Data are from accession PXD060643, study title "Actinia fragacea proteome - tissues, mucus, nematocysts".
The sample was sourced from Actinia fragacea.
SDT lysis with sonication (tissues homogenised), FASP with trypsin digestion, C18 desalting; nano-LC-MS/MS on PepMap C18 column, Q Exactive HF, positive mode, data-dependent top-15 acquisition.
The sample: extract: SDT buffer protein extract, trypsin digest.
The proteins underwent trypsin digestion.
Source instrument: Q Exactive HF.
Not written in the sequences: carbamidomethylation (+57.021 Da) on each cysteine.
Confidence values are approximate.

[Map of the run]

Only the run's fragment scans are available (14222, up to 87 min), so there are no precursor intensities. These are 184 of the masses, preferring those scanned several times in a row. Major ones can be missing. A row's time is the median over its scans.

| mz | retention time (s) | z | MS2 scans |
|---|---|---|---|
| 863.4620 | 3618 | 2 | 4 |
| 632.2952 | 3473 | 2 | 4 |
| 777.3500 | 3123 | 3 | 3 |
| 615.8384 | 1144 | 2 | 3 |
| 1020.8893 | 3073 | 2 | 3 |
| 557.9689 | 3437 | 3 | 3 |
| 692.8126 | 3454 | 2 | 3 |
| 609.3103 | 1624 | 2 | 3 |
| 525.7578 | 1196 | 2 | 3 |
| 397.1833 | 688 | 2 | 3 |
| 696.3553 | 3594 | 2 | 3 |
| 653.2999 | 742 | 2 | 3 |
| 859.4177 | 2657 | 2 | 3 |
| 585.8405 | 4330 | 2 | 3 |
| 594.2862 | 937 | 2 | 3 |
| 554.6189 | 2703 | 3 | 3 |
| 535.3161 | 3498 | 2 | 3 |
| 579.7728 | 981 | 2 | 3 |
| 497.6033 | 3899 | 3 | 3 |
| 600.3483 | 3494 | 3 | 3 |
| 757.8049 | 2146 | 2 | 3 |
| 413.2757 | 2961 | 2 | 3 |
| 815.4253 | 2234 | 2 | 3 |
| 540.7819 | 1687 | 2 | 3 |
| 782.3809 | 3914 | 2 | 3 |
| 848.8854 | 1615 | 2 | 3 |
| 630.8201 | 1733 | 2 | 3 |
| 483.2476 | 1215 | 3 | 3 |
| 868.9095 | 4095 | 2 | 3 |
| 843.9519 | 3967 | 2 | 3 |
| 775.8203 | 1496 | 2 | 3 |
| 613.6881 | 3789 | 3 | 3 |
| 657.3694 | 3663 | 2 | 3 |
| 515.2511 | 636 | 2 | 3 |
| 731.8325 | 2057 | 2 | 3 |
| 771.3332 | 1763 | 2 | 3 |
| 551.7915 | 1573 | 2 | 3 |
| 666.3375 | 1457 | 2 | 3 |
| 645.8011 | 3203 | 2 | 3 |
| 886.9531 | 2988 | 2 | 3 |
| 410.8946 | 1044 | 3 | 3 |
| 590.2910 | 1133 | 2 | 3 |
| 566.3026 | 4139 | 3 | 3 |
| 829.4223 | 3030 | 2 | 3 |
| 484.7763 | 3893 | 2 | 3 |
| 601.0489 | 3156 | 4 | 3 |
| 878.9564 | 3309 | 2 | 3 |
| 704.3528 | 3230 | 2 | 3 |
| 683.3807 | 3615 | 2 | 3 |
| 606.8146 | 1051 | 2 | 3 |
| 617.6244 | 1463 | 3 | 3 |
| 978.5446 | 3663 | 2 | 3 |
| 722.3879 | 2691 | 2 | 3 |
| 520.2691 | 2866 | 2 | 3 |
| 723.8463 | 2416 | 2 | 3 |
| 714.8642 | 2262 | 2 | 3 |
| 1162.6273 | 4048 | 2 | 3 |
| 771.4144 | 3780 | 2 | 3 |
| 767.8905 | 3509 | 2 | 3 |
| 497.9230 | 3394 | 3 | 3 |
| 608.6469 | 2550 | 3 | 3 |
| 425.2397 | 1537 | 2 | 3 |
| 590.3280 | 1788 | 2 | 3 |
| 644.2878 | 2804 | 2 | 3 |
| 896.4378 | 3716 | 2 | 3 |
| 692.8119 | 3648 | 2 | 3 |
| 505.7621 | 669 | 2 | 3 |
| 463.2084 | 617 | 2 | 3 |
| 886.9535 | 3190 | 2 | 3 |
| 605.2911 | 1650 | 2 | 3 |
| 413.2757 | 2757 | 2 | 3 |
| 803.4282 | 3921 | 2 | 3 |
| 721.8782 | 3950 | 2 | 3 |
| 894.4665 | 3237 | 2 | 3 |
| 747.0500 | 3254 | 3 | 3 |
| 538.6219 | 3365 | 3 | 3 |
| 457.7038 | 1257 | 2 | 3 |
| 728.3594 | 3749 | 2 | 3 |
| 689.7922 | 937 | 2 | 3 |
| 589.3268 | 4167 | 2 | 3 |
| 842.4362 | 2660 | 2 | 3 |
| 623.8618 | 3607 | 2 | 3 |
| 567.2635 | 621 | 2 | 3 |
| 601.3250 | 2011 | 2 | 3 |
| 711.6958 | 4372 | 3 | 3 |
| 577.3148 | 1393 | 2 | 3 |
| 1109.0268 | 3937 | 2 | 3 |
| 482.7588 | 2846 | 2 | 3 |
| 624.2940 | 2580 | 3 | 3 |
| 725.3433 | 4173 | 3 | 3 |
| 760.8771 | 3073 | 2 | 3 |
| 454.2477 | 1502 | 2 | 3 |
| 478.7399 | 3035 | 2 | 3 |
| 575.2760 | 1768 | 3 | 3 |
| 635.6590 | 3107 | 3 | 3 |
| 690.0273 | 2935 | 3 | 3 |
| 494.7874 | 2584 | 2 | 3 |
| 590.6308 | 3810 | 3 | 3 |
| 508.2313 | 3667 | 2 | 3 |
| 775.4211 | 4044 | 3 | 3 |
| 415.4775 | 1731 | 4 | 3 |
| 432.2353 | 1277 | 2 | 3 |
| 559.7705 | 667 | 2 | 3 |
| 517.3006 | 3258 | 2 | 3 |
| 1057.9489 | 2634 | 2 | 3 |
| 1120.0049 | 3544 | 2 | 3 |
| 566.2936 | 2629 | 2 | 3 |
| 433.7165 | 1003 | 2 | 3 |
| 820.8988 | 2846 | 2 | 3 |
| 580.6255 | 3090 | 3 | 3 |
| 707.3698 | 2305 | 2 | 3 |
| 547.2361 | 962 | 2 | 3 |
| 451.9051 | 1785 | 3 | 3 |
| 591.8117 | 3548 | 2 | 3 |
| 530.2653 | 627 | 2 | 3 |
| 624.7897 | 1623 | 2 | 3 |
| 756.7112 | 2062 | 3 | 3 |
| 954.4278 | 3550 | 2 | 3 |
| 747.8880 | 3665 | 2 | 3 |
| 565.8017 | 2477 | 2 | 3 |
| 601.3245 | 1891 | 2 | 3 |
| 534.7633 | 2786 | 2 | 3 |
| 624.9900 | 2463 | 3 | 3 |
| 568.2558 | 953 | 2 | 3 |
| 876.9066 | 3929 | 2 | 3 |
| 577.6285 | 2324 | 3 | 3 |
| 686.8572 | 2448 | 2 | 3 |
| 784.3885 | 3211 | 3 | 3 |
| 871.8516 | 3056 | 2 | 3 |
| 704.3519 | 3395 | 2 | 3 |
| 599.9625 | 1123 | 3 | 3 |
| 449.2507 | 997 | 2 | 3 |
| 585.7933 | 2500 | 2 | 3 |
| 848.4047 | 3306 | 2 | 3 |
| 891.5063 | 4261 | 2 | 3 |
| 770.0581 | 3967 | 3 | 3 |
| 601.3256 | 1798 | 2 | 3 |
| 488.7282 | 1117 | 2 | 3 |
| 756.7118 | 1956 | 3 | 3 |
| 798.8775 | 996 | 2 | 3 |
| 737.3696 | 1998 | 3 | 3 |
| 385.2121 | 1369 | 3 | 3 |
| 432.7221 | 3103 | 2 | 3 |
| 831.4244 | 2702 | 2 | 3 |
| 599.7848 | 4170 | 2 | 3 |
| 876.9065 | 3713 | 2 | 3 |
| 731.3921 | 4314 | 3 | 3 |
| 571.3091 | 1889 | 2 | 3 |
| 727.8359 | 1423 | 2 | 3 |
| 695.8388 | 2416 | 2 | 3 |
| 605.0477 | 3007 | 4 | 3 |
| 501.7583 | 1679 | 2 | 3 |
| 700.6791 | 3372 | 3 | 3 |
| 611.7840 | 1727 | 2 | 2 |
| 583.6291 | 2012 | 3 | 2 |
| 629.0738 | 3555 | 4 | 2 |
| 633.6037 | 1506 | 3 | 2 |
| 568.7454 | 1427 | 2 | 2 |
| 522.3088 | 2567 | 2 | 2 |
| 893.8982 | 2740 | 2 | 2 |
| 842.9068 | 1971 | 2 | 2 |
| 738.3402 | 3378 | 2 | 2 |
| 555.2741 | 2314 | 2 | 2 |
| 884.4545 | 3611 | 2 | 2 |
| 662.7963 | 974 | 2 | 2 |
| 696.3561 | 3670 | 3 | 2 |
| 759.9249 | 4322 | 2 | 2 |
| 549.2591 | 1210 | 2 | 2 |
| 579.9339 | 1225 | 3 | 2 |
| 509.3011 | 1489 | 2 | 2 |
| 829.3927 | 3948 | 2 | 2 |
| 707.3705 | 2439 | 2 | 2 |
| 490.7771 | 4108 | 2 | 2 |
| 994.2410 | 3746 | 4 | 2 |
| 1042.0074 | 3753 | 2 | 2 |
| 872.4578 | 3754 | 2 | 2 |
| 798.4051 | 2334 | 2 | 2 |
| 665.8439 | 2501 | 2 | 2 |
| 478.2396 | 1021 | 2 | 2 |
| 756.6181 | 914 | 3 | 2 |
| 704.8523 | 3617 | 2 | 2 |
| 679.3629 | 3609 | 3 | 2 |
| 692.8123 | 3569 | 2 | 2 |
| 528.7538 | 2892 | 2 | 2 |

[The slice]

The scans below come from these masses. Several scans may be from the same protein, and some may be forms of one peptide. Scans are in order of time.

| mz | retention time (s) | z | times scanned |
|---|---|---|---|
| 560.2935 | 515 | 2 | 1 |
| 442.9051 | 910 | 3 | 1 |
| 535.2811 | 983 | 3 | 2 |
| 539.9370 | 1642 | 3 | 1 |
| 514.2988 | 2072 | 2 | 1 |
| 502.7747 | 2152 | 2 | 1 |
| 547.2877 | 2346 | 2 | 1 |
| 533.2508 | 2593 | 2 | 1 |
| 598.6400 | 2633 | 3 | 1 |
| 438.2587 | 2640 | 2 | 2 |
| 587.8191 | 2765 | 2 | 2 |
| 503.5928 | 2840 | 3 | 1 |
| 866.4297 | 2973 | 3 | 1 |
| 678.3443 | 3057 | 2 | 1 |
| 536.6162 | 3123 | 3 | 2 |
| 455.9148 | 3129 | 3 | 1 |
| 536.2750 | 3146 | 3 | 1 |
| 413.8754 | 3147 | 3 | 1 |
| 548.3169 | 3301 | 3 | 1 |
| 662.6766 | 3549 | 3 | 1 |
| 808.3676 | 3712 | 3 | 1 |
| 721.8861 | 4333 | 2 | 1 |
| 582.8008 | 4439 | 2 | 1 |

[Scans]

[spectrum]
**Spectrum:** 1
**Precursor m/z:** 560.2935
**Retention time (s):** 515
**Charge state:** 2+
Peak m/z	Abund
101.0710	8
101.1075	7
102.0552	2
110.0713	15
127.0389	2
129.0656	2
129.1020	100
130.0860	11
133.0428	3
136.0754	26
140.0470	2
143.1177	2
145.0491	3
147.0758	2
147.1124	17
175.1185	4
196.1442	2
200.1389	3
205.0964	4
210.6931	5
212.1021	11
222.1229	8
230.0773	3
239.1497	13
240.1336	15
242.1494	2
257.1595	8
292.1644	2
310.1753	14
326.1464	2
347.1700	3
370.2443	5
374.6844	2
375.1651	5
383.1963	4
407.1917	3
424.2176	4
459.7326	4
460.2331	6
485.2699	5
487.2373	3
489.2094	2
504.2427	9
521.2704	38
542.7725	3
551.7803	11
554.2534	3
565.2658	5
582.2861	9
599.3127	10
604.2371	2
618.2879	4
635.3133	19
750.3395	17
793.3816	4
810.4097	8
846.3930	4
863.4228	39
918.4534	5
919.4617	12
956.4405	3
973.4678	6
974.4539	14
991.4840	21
Top hit: KQIDNPNYK
Certainty: 99%
Next best: none close
Explained peaks:
- Q immonium, 101.0710
- a1, 101.1075
- y1-18, 129.1020
- y1-17, 130.0860
- Y immonium, 136.0754
- y1, 147.1124
- NP internal, 212.1021
- DN internal, 230.0773
- b2-18, 239.1497
- b2-17, 240.1336
- QI internal, 242.1494
- b2, 257.1595
- y2-18, 292.1644
- y2, 310.1753
- NPN internal, 326.1464
- b3, 370.2443
- PNY internal, 375.1651
- y3-17, 407.1917
- y3, 424.2176
- b4, 485.2699
- b8^2+, 487.2373
- NPNY internal, 489.2094
- y4-17, 504.2427
- y4, 521.2704
- parent-17^2+, 551.7803
- b5-17, 582.2861
- b5, 599.3127
- y5-17, 618.2879
- y5, 635.3133
- y6, 750.3395
- b7-17, 793.3816
- b7, 810.4097
- y7-17, 846.3930
- y7, 863.4228
- b8-17, 956.4405
- b8, 973.4678
- y8-17, 974.4539
- y8, 991.4840

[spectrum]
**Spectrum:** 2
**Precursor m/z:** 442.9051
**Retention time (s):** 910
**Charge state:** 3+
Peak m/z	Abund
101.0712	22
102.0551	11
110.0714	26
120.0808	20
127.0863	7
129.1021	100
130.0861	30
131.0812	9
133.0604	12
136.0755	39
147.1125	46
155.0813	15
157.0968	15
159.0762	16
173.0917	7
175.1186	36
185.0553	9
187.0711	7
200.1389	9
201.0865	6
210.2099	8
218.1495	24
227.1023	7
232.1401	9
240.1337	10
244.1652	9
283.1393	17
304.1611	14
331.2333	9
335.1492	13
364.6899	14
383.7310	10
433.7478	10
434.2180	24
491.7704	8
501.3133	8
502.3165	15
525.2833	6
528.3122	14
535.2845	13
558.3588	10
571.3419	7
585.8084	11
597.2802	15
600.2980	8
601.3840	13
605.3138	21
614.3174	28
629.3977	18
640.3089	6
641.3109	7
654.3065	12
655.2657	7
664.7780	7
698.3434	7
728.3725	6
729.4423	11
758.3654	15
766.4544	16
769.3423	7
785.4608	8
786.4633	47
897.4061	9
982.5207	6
Top hit: VGTSSEHAVQLAK
Certainty: 99%
Next best: none close
Explained peaks:
- Q immonium, 101.0712
- E immonium, 102.0551
- H immonium, 110.0714
- a2, 129.1021
- y1-17, 130.0861
- GT-28 internal, 131.0812
- y1, 147.1125
- b2, 157.0968
- GT internal, 159.0762
- y2-18, 200.1389
- y2, 218.1495
- b3-18, 240.1337
- y3, 331.2333
- y7^2+, 383.7310
- y9^2+, 491.7704
- y10^2+, 535.2845
- y5, 558.3588
- y11^2+, 585.8084
- y12-18^2+, 605.3138
- y12^2+, 614.3174
- y6, 629.3977
- y7, 766.4544
- b8, 769.3423
- y9, 982.5207

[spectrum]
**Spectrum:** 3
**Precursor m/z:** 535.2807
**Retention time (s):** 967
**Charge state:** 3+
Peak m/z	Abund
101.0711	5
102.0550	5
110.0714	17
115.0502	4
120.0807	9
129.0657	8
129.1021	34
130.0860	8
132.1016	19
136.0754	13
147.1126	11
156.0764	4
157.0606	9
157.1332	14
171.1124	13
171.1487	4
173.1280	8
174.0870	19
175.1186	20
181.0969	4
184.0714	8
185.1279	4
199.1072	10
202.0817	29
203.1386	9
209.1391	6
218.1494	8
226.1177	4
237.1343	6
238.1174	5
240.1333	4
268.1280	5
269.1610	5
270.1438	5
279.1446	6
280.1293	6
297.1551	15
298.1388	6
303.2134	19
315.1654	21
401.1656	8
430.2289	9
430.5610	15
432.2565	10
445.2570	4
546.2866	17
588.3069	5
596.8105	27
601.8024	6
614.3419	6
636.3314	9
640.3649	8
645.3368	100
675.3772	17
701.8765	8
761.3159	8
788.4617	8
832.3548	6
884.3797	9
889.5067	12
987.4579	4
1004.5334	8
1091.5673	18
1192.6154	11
Top hit: none found

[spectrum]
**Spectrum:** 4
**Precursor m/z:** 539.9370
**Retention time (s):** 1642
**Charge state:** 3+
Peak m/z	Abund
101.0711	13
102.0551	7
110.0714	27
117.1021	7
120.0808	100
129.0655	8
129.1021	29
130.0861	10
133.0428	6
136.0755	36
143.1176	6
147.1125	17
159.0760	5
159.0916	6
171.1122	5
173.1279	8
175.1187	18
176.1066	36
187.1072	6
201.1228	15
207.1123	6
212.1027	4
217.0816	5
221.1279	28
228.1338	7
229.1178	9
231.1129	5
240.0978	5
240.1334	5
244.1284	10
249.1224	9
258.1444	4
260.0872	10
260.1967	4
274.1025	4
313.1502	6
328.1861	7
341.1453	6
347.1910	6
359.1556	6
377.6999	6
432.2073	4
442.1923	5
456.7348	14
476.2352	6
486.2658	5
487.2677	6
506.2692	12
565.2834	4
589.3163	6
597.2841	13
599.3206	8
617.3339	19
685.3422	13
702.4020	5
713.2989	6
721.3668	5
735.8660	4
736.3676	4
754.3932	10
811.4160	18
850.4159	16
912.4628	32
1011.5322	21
Top hit: FTGDSVVTGHGTINGR
Certainty: 99%
Next best: none close
Explained peaks:
- H immonium, 110.0714
- F immonium, 120.0808
- TG internal, 159.0760
- VT-28 internal, 173.1279
- y1, 175.1187
- SV internal, 187.1072
- VT internal, 201.1228
- a2, 221.1279
- IN internal, 228.1338
- b2-18, 231.1129
- VTG-18 internal, 240.1334
- b2, 249.1224
- VTG internal, 258.1444
- GDS internal, 260.0872
- TGD internal, 274.1025
- GDSV internal, 359.1556
- y7^2+, 377.6999
- y9^2+, 456.7348
- y10^2+, 506.2692
- y12^2+, 599.3206
- y6, 617.3339
- y14^2+, 685.3422
- y15^2+, 735.8660
- y15^2+ isotope, 736.3676
- y7, 754.3932
- y8, 811.4160
- y9, 912.4628
- y10, 1011.5322

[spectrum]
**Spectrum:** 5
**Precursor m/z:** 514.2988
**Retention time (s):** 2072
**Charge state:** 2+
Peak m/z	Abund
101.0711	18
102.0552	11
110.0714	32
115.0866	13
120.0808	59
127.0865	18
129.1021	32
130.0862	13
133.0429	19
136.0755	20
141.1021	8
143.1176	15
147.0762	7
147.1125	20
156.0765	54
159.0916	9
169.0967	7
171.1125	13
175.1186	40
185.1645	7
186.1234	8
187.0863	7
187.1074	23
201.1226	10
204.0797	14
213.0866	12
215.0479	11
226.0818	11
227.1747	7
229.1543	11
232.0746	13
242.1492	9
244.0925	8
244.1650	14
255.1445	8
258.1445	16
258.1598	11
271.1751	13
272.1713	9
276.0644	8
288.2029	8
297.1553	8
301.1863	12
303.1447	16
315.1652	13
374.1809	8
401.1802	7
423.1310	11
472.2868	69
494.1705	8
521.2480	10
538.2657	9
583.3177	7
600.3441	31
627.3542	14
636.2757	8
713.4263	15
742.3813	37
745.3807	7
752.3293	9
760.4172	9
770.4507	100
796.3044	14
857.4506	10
Top hit: unknown

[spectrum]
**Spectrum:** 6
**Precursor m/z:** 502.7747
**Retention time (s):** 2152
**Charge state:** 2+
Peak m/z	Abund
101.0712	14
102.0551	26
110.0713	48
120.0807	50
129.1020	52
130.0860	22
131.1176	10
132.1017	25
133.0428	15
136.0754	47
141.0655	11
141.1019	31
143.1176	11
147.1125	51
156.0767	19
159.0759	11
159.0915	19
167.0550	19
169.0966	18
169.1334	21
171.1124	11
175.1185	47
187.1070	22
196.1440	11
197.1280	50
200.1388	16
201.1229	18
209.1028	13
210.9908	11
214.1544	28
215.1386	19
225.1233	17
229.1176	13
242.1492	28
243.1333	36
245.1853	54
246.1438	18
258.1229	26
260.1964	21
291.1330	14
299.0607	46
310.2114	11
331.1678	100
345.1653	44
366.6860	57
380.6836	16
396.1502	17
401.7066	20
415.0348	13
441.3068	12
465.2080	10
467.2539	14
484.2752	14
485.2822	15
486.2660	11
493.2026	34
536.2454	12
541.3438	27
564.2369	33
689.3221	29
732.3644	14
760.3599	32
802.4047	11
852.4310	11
Top hit: none found

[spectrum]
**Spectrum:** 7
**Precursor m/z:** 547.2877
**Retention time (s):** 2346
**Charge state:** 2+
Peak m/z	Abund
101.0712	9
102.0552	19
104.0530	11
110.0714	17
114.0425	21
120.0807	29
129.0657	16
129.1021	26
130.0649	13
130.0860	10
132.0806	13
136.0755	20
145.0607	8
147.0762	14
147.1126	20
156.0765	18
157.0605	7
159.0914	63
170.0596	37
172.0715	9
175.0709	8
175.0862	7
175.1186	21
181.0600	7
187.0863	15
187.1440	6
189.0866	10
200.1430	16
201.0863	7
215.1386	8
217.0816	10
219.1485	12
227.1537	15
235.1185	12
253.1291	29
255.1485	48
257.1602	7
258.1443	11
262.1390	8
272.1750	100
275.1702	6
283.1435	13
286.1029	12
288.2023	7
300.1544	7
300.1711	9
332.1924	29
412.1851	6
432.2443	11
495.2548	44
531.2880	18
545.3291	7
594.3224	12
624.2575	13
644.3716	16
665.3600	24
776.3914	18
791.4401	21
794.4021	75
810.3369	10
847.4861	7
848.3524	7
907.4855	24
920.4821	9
Top hit: no peptide assigned

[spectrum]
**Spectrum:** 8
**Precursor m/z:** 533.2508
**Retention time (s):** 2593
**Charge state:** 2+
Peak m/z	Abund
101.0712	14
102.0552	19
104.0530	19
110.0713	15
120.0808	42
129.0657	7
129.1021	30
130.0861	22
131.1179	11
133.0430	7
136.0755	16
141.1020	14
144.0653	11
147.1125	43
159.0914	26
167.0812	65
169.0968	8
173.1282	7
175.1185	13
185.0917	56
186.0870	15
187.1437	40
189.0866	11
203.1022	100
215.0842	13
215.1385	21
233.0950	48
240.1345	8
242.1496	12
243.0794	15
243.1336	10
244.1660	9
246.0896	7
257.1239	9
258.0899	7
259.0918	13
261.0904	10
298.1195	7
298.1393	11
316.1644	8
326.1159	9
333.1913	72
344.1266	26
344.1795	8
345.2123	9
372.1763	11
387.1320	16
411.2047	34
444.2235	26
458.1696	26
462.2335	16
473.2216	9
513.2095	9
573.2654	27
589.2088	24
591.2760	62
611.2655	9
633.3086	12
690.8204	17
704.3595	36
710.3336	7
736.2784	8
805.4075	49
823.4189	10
Top hit: EMTLEEWK
Certainty: 99%
Next best: none close
Explained peaks:
- a1, 102.0552
- M immonium, 104.0530
- y1-18, 129.1021
- y1-17, 130.0861
- y1, 147.1125
- W immonium, 159.0914
- a2, 233.0950
- b2-18, 243.0794
- b2, 261.0904
- y2-17, 316.1644
- y2, 333.1913
- b3-18, 344.1266
- TLE internal, 344.1795
- LEE internal, 372.1763
- y3-18, 444.2235
- y3, 462.2335
- TLEE internal, 473.2216
- y4-18, 573.2654
- y4, 591.2760
- y5, 704.3595
- y6, 805.4075

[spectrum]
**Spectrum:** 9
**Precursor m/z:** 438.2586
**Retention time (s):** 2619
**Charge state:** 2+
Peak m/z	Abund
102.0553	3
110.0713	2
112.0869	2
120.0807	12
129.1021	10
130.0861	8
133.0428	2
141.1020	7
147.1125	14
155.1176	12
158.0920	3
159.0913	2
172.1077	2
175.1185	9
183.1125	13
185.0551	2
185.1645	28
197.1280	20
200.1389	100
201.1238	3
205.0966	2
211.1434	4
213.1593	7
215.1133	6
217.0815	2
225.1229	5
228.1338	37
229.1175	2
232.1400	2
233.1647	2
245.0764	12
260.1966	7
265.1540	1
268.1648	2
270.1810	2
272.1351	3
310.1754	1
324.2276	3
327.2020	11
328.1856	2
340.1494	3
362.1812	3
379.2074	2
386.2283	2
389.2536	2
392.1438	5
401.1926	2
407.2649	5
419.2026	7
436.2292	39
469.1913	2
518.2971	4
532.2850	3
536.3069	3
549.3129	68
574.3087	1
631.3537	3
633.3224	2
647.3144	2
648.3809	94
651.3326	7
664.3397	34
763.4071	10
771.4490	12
Top hit: NIVIGFGR
Certainty: 99%
Next best: none close
Explained peaks:
- R-17 immonium, 112.0869
- F immonium, 120.0807
- y1-17, 158.0920
- y1, 175.1185
- IV-28 internal, 185.1645
- a2, 200.1389
- GF internal, 205.0966
- IV internal, 213.1593
- y2-17, 215.1133
- b2, 228.1338
- y2, 232.1400
- VIG internal, 270.1810
- b3-17, 310.1754
- b3, 327.2020
- y3-17, 362.1812
- y3, 379.2074
- y4-17, 419.2026
- y4, 436.2292
- y5-17, 532.2850
- y5, 549.3129
- y6-17, 631.3537
- y6, 648.3809

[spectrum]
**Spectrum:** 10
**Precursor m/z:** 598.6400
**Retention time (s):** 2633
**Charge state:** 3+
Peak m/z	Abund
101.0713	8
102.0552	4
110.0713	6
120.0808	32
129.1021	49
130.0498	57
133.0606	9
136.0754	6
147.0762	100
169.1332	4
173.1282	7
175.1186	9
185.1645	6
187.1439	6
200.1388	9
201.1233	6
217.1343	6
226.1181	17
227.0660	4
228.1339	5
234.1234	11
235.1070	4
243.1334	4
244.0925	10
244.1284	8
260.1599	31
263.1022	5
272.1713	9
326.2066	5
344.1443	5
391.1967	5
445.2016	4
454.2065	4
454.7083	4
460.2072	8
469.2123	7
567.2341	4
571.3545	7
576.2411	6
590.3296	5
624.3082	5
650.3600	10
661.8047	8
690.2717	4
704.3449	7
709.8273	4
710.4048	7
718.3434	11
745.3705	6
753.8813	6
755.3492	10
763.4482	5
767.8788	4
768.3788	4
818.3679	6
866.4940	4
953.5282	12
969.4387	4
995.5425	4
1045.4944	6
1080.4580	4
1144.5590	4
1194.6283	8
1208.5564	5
Top hit: FDKPFSNEDKNLVIQ
Certainty: 99%
Next best: none close
Explained peaks:
- Q immonium, 101.0713
- E immonium, 102.0552
- F immonium, 120.0808
- y1-17, 130.0498
- y1, 147.0762
- NL-28 internal, 200.1388
- NL internal, 228.1339
- a2, 235.1070
- y2-17, 243.1334
- NE internal, 244.0925
- DK internal, 244.1284
- y2, 260.1599
- b2, 263.1022
- b3, 391.1967
- b11^2+, 661.8047
- PFSNED internal, 690.2717
- b6-18, 704.3449
- b12-17^2+, 709.8273
- b12^2+, 718.3434
- b13^2+, 767.8788
- b13^2+ isotope, 768.3788
- b9, 1080.4580
- b10, 1208.5564

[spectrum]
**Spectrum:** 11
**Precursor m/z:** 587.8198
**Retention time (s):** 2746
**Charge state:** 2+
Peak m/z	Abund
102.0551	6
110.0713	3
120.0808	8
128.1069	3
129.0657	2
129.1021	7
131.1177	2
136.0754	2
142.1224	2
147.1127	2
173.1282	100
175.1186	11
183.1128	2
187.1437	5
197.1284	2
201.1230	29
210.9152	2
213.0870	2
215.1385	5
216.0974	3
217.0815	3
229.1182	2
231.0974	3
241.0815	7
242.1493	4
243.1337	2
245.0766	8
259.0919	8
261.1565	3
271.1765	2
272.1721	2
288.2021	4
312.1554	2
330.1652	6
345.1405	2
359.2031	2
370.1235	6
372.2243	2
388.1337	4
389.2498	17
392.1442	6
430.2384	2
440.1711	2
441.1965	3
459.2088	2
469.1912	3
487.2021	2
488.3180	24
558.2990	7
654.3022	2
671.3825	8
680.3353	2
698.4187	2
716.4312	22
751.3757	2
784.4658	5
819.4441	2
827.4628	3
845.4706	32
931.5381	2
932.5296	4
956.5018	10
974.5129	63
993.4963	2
Top hit: SIEEEVVTLR
Certainty: 98%
Next best: none close
Explained peaks:
- E immonium, 102.0551
- a2, 173.1282
- y1, 175.1186
- b2-18, 183.1128
- TL-28 internal, 187.1437
- TL-18 internal, 197.1284
- b2, 201.1230
- TL internal, 215.1385
- EV internal, 229.1182
- EE-28 internal, 231.0974
- EE-18 internal, 241.0815
- IE internal, 243.1337
- EE internal, 259.0919
- y2-17, 271.1765
- y2, 288.2021
- b3-18, 312.1554
- b3, 330.1652
- EEE-18 internal, 370.1235
- y3-17, 372.2243
- EEE internal, 388.1337
- y3, 389.2498
- b4-18, 441.1965
- b4, 459.2088
- EEEV internal, 487.2021
- y4, 488.3180
- y6-18, 698.4187
- y6, 716.4312
- y7-18, 827.4628
- y7, 845.4706
- y8-18, 956.5018
- y8, 974.5129

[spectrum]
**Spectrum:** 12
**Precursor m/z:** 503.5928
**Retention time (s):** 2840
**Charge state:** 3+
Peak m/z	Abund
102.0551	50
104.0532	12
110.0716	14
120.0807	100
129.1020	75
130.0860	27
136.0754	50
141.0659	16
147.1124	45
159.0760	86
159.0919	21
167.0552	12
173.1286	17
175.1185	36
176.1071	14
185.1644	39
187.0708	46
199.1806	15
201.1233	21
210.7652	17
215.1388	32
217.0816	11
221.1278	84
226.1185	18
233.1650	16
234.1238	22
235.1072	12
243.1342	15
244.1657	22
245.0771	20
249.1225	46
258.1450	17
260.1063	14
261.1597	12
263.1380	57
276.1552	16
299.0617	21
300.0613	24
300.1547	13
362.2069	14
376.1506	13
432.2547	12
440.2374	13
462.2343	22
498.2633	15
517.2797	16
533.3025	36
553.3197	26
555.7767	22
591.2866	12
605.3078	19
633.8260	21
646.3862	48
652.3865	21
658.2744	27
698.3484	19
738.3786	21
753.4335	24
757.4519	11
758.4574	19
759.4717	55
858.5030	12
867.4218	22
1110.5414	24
Top hit: DALVDKEYLWEK
Certainty: 99%
Next best: none close
Explained peaks:
- E immonium, 102.0551
- y1-18, 129.1020
- y1-17, 130.0860
- Y immonium, 136.0754
- y1, 147.1124
- a2, 159.0760
- W immonium, 159.0919
- b2, 187.0708
- y2-18, 258.1450
- y2, 276.1552
- b3, 300.1547
- y3, 462.2343
- y7^2+, 498.2633
- y8^2+, 555.7767
- y9^2+, 605.3078
- y5, 738.3786
- y6, 867.4218
- y8, 1110.5414
Apparently also in the isolation window: TFLLTVSAR [z=2] - y1 175.1185, b2 249.1225, b3 362.2069, y4 432.2547, y5 533.3025, y6 646.3862, y7 759.4717

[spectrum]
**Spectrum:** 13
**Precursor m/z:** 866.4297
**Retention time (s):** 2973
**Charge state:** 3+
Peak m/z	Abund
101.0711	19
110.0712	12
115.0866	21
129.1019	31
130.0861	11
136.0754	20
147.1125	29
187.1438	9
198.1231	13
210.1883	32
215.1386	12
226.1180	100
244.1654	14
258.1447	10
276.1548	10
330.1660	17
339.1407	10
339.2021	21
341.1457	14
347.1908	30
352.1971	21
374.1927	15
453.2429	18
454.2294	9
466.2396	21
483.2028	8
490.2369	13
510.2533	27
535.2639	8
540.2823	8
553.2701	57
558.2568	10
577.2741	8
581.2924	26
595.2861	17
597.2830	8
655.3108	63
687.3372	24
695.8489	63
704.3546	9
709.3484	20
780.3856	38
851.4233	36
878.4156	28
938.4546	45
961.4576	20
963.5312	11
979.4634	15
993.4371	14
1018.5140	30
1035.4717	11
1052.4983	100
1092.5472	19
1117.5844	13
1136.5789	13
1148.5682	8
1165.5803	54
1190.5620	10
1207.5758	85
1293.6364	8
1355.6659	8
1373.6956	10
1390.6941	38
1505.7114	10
Top hit: TIHNSPPMTLDPQLNSAAQAYAEK
Certainty: 99%
Next best: none close
Explained peaks:
- Q immonium, 101.0711
- H immonium, 110.0712
- y1-18, 129.1019
- y1-17, 130.0861
- Y immonium, 136.0754
- y1, 147.1125
- a2, 187.1438
- PQ-28 internal, 198.1231
- b2, 215.1386
- PQ internal, 226.1180
- y2-18, 258.1447
- y2, 276.1548
- y3-17, 330.1660
- HNS internal, 339.1407
- PQL internal, 339.2021
- DPQ internal, 341.1457
- y3, 347.1908
- b3, 352.1971
- b7^2+, 374.1927
- PQLN internal, 453.2429
- LDPQ internal, 454.2294
- b4, 466.2396
- b9^2+, 490.2369
- y4, 510.2533
- b5-18, 535.2639
- PPMTL internal, 540.2823
- b5, 553.2701
- PMTLD internal, 558.2568
- y5, 581.2924
- b11-18^2+, 595.2861
- PPMTLD internal, 655.3108
- y13-17^2+, 687.3372
- y13^2+, 695.8489
- y6, 709.3484
- y7, 780.3856
- y8, 851.4233
- b8, 878.4156
- y9, 938.4546
- b9-18, 961.4576
- b9, 979.4634
- y10-17, 1035.4717
- y10, 1052.4983
- b10, 1092.5472
- y11, 1165.5803
- b11, 1207.5758
- y12, 1293.6364
- y13, 1390.6941
- y14, 1505.7114

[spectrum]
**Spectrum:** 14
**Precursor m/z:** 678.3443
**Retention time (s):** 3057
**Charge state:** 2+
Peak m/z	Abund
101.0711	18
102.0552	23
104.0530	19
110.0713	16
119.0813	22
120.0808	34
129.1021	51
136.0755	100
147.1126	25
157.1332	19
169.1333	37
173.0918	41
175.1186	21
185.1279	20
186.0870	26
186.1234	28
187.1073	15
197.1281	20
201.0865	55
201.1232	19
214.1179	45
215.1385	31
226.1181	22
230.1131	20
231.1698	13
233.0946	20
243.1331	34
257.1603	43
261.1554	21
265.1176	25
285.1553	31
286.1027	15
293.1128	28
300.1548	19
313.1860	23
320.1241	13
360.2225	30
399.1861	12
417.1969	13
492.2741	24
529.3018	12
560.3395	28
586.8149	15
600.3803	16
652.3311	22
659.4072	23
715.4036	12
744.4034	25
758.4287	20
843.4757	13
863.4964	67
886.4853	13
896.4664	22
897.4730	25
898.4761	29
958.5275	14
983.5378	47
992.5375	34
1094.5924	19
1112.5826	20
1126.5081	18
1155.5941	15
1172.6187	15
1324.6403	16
Top hit: AEYEGFVSIVNK
Certainty: 99%
Next best: none close
Explained peaks:
- E immonium, 102.0552
- F immonium, 120.0808
- y1-18, 129.1021
- Y immonium, 136.0755
- y1, 147.1126
- a2, 173.0918
- b2, 201.0865
- y2, 261.1554
- y3, 360.2225
- y5, 560.3395
- y6, 659.4072
- y8, 863.4964
- y9, 992.5375
- y10, 1155.5941

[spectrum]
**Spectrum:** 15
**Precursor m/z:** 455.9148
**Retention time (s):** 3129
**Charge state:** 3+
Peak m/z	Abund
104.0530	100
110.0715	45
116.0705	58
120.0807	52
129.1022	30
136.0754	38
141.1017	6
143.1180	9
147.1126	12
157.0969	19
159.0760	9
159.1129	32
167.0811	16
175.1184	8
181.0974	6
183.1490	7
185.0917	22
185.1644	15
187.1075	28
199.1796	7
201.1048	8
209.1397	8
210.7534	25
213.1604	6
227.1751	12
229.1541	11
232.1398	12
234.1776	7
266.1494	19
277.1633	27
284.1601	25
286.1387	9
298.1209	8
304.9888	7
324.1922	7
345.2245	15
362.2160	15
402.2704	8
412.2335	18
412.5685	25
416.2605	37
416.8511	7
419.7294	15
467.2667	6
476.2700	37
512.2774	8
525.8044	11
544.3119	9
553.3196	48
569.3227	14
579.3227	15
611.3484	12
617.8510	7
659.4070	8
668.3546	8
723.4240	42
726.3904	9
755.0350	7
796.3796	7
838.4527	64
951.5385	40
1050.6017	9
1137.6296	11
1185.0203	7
Top hit: MPSVIDGIHALGR
Certainty: 99%
Next best: none close
Explained peaks:
- M immonium, 104.0530
- H immonium, 110.0715
- PS-28 internal, 157.0969
- SV-28 internal, 159.1129
- PS-18 internal, 167.0811
- y1, 175.1184
- PS internal, 185.0917
- VI-28 internal, 185.1644
- SV internal, 187.1075
- a2, 201.1048
- VI internal, 213.1604
- y2, 232.1398
- PSV-18 internal, 266.1494
- y5^2+, 277.1633
- PSV internal, 284.1601
- IDG internal, 286.1387
- b3-18, 298.1209
- y3, 345.2245
- y7^2+, 362.2160
- y12^3+, 412.2335
- y12^3+ isotope, 412.5685
- y4, 416.2605
- y8^2+, 419.7294
- y9-18^2+, 467.2667
- y9^2+, 476.2700
- y10^2+, 525.8044
- y5, 553.3196
- y11^2+, 569.3227
- y12^2+, 617.8510
- y7, 723.4240
- y8, 838.4527
- y9, 951.5385
- y10, 1050.6017
- y11, 1137.6296

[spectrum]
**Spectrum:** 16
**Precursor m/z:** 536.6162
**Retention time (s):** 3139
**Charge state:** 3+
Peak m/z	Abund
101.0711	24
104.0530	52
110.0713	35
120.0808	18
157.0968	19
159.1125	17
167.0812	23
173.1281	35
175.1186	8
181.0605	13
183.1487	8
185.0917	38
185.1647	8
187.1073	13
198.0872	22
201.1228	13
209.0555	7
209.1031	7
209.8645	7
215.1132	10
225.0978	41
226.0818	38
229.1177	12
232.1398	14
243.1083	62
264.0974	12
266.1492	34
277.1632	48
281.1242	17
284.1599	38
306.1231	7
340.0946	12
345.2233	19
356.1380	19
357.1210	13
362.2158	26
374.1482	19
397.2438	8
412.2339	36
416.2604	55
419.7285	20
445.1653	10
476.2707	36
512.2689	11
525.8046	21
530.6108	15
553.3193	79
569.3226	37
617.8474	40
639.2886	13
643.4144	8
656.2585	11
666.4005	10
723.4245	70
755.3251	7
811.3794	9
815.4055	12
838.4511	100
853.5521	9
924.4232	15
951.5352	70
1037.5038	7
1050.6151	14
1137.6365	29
Against scan 15, the neutral mass is about 242.10 Da heavier. Recurring here: that scan's y8^2+, y9, y9^2+, y10^2+, y11, y11^2+, y12^2+ and y12^3+.
Top hit: QNMPSVIDGIHALGR
Certainty: 99%
Next best: none close
Explained peaks:
- a1, 101.0711
- M immonium, 104.0530
- H immonium, 110.0713
- PS-28 internal, 157.0968
- SV-28 internal, 159.1125
- PS-18 internal, 167.0812
- y1, 175.1186
- PS internal, 185.0917
- SV internal, 187.1073
- ID-28 internal, 201.1228
- HA internal, 209.1031
- a2, 215.1132
- b2-18, 225.0978
- b2-17, 226.0818
- ID internal, 229.1177
- y2, 232.1398
- b2, 243.1083
- PSV-18 internal, 266.1492
- y5^2+, 277.1632
- PSV internal, 284.1599
- y3, 345.2233
- b3-18, 356.1380
- b3-17, 357.1210
- y7^2+, 362.2158
- b3, 374.1482
- PSVI internal, 397.2438
- y12^3+, 412.2339
- y4, 416.2604
- y8^2+, 419.7285
- y9^2+, 476.2707
- PSVID internal, 512.2689
- y10^2+, 525.8046
- parent-18^3+, 530.6108
- y5, 553.3193
- y11^2+, 569.3226
- y12^2+, 617.8474
- b6-18, 639.2886
- y6, 666.4005
- y7, 723.4245
- y8, 838.4511
- b9-18, 924.4232
- y9, 951.5352
- b10-18, 1037.5038
- y11, 1137.6365

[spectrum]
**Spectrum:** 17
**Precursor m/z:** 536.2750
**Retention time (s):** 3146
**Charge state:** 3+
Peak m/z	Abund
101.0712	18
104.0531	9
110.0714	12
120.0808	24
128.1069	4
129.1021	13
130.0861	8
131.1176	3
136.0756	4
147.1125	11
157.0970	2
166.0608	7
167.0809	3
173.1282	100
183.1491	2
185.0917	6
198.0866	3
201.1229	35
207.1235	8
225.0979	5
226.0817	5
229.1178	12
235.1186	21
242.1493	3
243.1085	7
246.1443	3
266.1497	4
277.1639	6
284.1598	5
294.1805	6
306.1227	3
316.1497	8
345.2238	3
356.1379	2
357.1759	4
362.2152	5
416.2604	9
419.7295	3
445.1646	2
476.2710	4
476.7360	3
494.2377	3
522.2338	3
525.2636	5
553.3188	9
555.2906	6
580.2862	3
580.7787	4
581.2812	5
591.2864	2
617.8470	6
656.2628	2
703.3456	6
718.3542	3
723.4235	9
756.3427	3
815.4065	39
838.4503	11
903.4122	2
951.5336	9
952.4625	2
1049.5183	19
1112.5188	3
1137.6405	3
Relative to scan 16, this peptide measures about 1.02 Da lighter. Recurring here: that scan's y7, y7^2+, y8, y8^2+, y9, y9^2+, y11 and y12^2+.
Top hit: [Gln->pyro-Glu]-QNM[Oxidation]PSVIDGIHALGR
Certainty: 90%
Next best: none close
Explained peaks:
- Q immonium, 101.0712
- M immonium, 104.0531
- H immonium, 110.0714
- a2, 198.0866
- b2, 226.0817
- y5^2+, 277.1639
- y3, 345.2238
- y7^2+, 362.2152
- y4, 416.2604
- y8^2+, 419.7295
- y9^2+, 476.2710
- y5, 553.3188
- y12^2+, 617.8470
- b6, 656.2628
- y7, 723.4235
- y8, 838.4503
- y9, 951.5336
- y11, 1137.6405

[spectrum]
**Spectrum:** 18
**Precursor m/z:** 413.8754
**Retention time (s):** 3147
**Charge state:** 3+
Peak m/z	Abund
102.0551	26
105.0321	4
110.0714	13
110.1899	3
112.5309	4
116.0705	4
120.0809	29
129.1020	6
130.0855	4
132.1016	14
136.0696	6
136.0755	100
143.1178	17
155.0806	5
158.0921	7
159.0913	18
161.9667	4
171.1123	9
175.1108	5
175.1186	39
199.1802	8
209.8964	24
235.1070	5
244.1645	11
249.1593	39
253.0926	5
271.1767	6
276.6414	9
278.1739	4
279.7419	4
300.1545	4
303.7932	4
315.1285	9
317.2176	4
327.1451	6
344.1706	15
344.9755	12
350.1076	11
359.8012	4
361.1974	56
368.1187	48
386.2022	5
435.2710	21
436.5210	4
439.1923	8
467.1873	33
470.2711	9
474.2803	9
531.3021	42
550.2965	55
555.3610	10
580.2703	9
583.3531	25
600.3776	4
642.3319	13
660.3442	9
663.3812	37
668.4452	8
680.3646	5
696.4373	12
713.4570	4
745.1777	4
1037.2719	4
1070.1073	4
Top hit: DDHVLEGLWR
Certainty: 99%
Next best: none close
Explained peaks:
- E immonium, 102.0551
- H immonium, 110.0714
- y1-17, 158.0921
- W immonium, 159.0913
- y1, 175.1186
- LEG internal, 300.1545
- y2-17, 344.1706
- b3-18, 350.1076
- y2, 361.1974
- b3, 368.1187
- a4, 439.1923
- b4, 467.1873
- y3, 474.2803
- y4, 531.3021
- b5, 580.2703
- y5-18, 642.3319
- y5, 660.3442

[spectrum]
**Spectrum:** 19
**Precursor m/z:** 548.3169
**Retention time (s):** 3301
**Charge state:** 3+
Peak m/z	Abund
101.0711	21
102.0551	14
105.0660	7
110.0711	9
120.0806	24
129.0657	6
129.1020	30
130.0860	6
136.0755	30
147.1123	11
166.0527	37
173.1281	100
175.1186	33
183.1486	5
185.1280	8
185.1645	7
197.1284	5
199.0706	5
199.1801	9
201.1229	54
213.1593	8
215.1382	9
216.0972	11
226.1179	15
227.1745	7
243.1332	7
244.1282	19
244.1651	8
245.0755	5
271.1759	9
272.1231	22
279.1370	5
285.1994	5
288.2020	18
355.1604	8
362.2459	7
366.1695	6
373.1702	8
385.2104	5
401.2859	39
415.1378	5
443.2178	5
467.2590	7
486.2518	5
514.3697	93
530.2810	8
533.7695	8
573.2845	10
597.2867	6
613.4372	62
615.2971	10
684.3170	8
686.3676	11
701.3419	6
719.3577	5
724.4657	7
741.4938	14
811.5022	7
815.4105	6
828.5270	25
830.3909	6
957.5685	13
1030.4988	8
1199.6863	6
Top hit: TVDKEIESQVLLLR
Certainty: 99%
Next best: none close
Explained peaks:
- Q immonium, 101.0711
- E immonium, 102.0551
- a2, 173.1281
- y1, 175.1186
- VL-28 internal, 185.1645
- LL-28 internal, 199.1801
- b2, 201.1229
- VL internal, 213.1593
- EI-28 internal, 215.1382
- SQ internal, 216.0972
- LL internal, 227.1745
- EI internal, 243.1332
- DK internal, 244.1282
- y2-17, 271.1759
- y2, 288.2020
- DKE-18 internal, 355.1604
- DKE internal, 373.1702
- y3, 401.2859
- DKEI internal, 486.2518
- y4, 514.3697
- b5, 573.2845
- y5, 613.4372
- b6, 686.3676
- y6-17, 724.4657
- y6, 741.4938
- y7-17, 811.5022
- b7, 815.4105
- y7, 828.5270
- y8, 957.5685
- b9, 1030.4988
- y10, 1199.6863

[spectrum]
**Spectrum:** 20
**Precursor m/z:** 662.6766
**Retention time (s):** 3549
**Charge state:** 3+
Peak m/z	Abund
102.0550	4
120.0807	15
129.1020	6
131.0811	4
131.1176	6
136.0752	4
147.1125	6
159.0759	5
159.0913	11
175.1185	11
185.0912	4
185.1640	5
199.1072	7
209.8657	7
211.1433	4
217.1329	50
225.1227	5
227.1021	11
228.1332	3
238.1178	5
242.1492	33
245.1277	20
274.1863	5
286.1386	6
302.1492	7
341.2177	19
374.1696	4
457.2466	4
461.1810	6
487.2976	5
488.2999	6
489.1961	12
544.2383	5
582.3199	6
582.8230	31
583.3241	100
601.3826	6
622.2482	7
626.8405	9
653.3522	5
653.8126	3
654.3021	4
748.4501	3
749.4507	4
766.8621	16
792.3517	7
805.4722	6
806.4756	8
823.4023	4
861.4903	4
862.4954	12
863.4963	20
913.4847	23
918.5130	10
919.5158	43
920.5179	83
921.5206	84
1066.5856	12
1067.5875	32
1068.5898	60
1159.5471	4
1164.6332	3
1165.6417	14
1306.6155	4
Top hit: IQVIPEFDMPGHGYAAIK
Certainty: 90%
Next best: none close
Explained peaks:
- E immonium, 102.0550
- F immonium, 120.0807
- y1-18, 129.1020
- Y immonium, 136.0752
- y1, 147.1125
- b2-17, 225.1227
- b2, 242.1492
- b3, 341.2177
- y9^2+, 457.2466
- y12^2+, 653.8126
- y14^2+, 766.8621
- y15^2+, 823.4023
- y9, 913.4847
- y11, 1159.5471
- y12, 1306.6155

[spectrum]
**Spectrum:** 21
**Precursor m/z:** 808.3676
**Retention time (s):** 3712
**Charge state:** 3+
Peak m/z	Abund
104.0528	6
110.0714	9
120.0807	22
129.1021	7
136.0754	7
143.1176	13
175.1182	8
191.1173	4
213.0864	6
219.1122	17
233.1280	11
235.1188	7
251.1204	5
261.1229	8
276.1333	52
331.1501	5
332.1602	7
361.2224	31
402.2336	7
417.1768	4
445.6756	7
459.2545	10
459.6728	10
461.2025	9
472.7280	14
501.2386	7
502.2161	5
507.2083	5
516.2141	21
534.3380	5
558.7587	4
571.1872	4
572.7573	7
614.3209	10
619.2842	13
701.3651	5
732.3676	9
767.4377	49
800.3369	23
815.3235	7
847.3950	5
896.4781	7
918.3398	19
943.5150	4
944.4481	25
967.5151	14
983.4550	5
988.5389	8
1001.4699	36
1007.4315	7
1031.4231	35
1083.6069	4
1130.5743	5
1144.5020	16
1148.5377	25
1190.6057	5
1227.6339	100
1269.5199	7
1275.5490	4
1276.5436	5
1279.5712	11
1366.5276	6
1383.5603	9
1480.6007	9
Top hit: NM[Oxidation]HGDSPYLIMFGPDICGPGTK
Certainty: 98%
Next best: none close
Explained peaks:
- M immonium, 104.0528
- H immonium, 110.0714
- F immonium, 120.0807
- y1-18, 129.1021
- Y immonium, 136.0754
- y4, 402.2336
- FGPD internal, 417.1768
- y5, 459.2545
- b8^2+, 459.6728
- y9^2+, 472.7280
- y10^2+, 501.2386
- b9-18^2+, 507.2083
- b9^2+, 516.2141
- b5, 571.1872
- b10^2+, 572.7573
- y6, 619.2842
- y7, 732.3676
- y8, 847.3950
- b8, 918.3398
- y9, 944.4481
- y10-18, 983.4550
- y10, 1001.4699
- b9, 1031.4231
- b10, 1144.5020
- y11, 1148.5377
- b11, 1275.5490
- b11 isotope, 1276.5436
- y12, 1279.5712

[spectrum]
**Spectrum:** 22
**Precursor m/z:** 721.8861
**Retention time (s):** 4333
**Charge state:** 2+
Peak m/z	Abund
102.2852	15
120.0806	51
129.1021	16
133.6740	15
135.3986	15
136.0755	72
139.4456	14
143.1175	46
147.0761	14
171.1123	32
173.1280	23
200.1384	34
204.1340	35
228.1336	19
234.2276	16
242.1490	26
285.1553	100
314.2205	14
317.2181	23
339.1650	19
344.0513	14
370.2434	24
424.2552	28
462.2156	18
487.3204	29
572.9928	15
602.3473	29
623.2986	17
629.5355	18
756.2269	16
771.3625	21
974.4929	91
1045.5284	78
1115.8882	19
Top hit: GLNLAGWEDGLLGK
Certainty: 99%
Next best: none close
Explained peaks:
- y1-18, 129.1021
- a2, 143.1175
- b2, 171.1123
- LN-28 internal, 200.1384
- y2, 204.1340
- LN internal, 228.1336
- LAG internal, 242.1490
- b3, 285.1553
- y3, 317.2181
- y5, 487.3204
- y6, 602.3473
- y9, 974.4929
- y10, 1045.5284

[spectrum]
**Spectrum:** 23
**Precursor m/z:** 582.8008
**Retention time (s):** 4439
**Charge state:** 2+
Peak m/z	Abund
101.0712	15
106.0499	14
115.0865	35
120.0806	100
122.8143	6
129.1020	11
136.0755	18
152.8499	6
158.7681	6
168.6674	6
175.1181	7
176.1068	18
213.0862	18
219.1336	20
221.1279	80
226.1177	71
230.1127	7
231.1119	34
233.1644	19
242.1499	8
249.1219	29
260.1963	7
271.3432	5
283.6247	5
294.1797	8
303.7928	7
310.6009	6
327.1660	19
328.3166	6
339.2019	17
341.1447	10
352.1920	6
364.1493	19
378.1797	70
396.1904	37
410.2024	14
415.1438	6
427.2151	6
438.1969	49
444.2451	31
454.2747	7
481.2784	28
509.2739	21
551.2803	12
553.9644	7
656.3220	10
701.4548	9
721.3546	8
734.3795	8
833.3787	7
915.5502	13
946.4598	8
Top hit: FTFIPDPQIS
Certainty: 99%
Next best: none close
Explained peaks:
- Q immonium, 101.0712
- y1, 106.0499
- F immonium, 120.0806
- PD internal, 213.0862
- y2, 219.1336
- a2, 221.1279
- PQ internal, 226.1177
- b2-18, 231.1119
- QI internal, 242.1499
- b2, 249.1219
- PQI internal, 339.2019
- DPQ internal, 341.1447
- b3-18, 378.1797
- b3, 396.1904
- y4-17, 427.2151
- PDPQ internal, 438.1969
- y4, 444.2451
- a4, 481.2784
- b4, 509.2739
- PDPQI internal, 551.2803
- y6, 656.3220
- b6, 721.3546
- b8, 946.4598

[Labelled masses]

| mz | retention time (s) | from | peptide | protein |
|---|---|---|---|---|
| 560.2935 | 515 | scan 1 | KQIDNPNYK | Calreticulin (A0A6P8J0L6) |
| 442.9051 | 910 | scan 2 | VGTSSEHAVQLAK | Uncharacterized protein LOC116291913 (A0A6P8HGN3) |
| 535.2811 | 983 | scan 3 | not assigned | - |
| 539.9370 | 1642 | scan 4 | FTGDSVVTGHGTINGR | Propionyl-CoA carboxylase beta chain, mitochondrial (A0A6P8H929) |
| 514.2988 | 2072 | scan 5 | not assigned | - |
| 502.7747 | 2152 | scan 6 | not assigned | - |
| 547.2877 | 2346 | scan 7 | not assigned | - |
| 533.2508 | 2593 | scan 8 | EMTLEEWK | Plasminogen activator inhibitor 1 RNA-binding protein-like isoform X1 (A0A6P8IIE3) |
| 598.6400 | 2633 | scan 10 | FDKPFSNEDKNLVIQ | Calreticulin (A0A6P8J0L6) |
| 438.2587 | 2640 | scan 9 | NIVIGFGR | Propionyl-CoA carboxylase beta chain, mitochondrial (A0A6P8H929) |
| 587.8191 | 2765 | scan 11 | SIEEEVVTLR | Tumor protein D54-like isoform X2 (A0A6P8HK14) |
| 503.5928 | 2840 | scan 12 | DALVDKEYLWEK | Metalloendopeptidase (A0A6P8J1E2) |
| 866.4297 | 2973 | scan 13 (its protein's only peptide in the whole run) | TIHNSPPMTLDPQLNSAAQAYAEK | Secreted protein PRY1-like (A0A6P8IMI0) (rests on one peptide) |
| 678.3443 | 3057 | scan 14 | AEYEGFVSIVNK | Dipeptidyl peptidase 3 (A0A6P8IXL7) |
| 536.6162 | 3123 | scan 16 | QNMPSVIDGIHALGR | Transgelin-3-like (A0A6P8H9H3) |
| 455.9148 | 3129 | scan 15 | MPSVIDGIHALGR | Transgelin-3-like (A0A6P8H9H3) |
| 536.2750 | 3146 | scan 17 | [Gln->pyro-Glu]-QNM[Oxidation]PSVIDGIHALGR | Transgelin-3-like (A0A6P8H9H3) |
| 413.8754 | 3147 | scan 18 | DDHVLEGLWR | Dipeptidyl peptidase 3 (A0A6P8IXL7) |
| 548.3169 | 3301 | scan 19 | TVDKEIESQVLLLR | Arfaptin-2-like isoform X1 (A0A6P8H8K2) |
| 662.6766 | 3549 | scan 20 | IQVIPEFDMPGHGYAAIK | beta-N-acetylhexosaminidase (A0A6P8IAC6) |
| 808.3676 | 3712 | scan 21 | NM[Oxidation]HGDSPYLIMFGPDICGPGTK | Calreticulin (A0A6P8J0L6) |
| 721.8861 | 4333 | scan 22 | GLNLAGWEDGLLGK | beta-N-acetylhexosaminidase (A0A6P8IAC6) |
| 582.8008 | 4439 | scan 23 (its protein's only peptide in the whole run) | FTFIPDPQIS | non-specific serine/threonine protein kinase (A0A6P8IEL8) (rests on one peptide) |

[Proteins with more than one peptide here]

- Scans 1, 10 and 21: 3 peptides of Calreticulin (LOC116307343, A0A6P8J0L6, Actinia tenebrosa). These scans cover residues 79-93, 120-141 and 277-285 of its 439 residues.
- Scans 4 and 9: 2 peptides of Propionyl-CoA carboxylase beta chain, mitochondrial (LOC116286817, A0A6P8H929, Actinia tenebrosa). These scans cover residues 110-125 and 347-354 of its 486 residues.
- Scans 14 and 18: 2 peptides of Dipeptidyl peptidase 3 (LOC116306260, A0A6P8IXL7, Actinia tenebrosa). These scans cover residues 339-350 and 714-723 of its 731 residues.
- Scans 15, 16 and 17: 2 peptides of Transgelin-3-like (LOC116290246, A0A6P8H9H3, Actinia tenebrosa). These scans cover residues 115-129 of its 167 residues.
- Scans 20 and 22: 2 peptides of beta-N-acetylhexosaminidase (LOC116300345, A0A6P8IAC6, Actinia tenebrosa). These scans cover residues 440-457 and 584-597 of its 891 residues.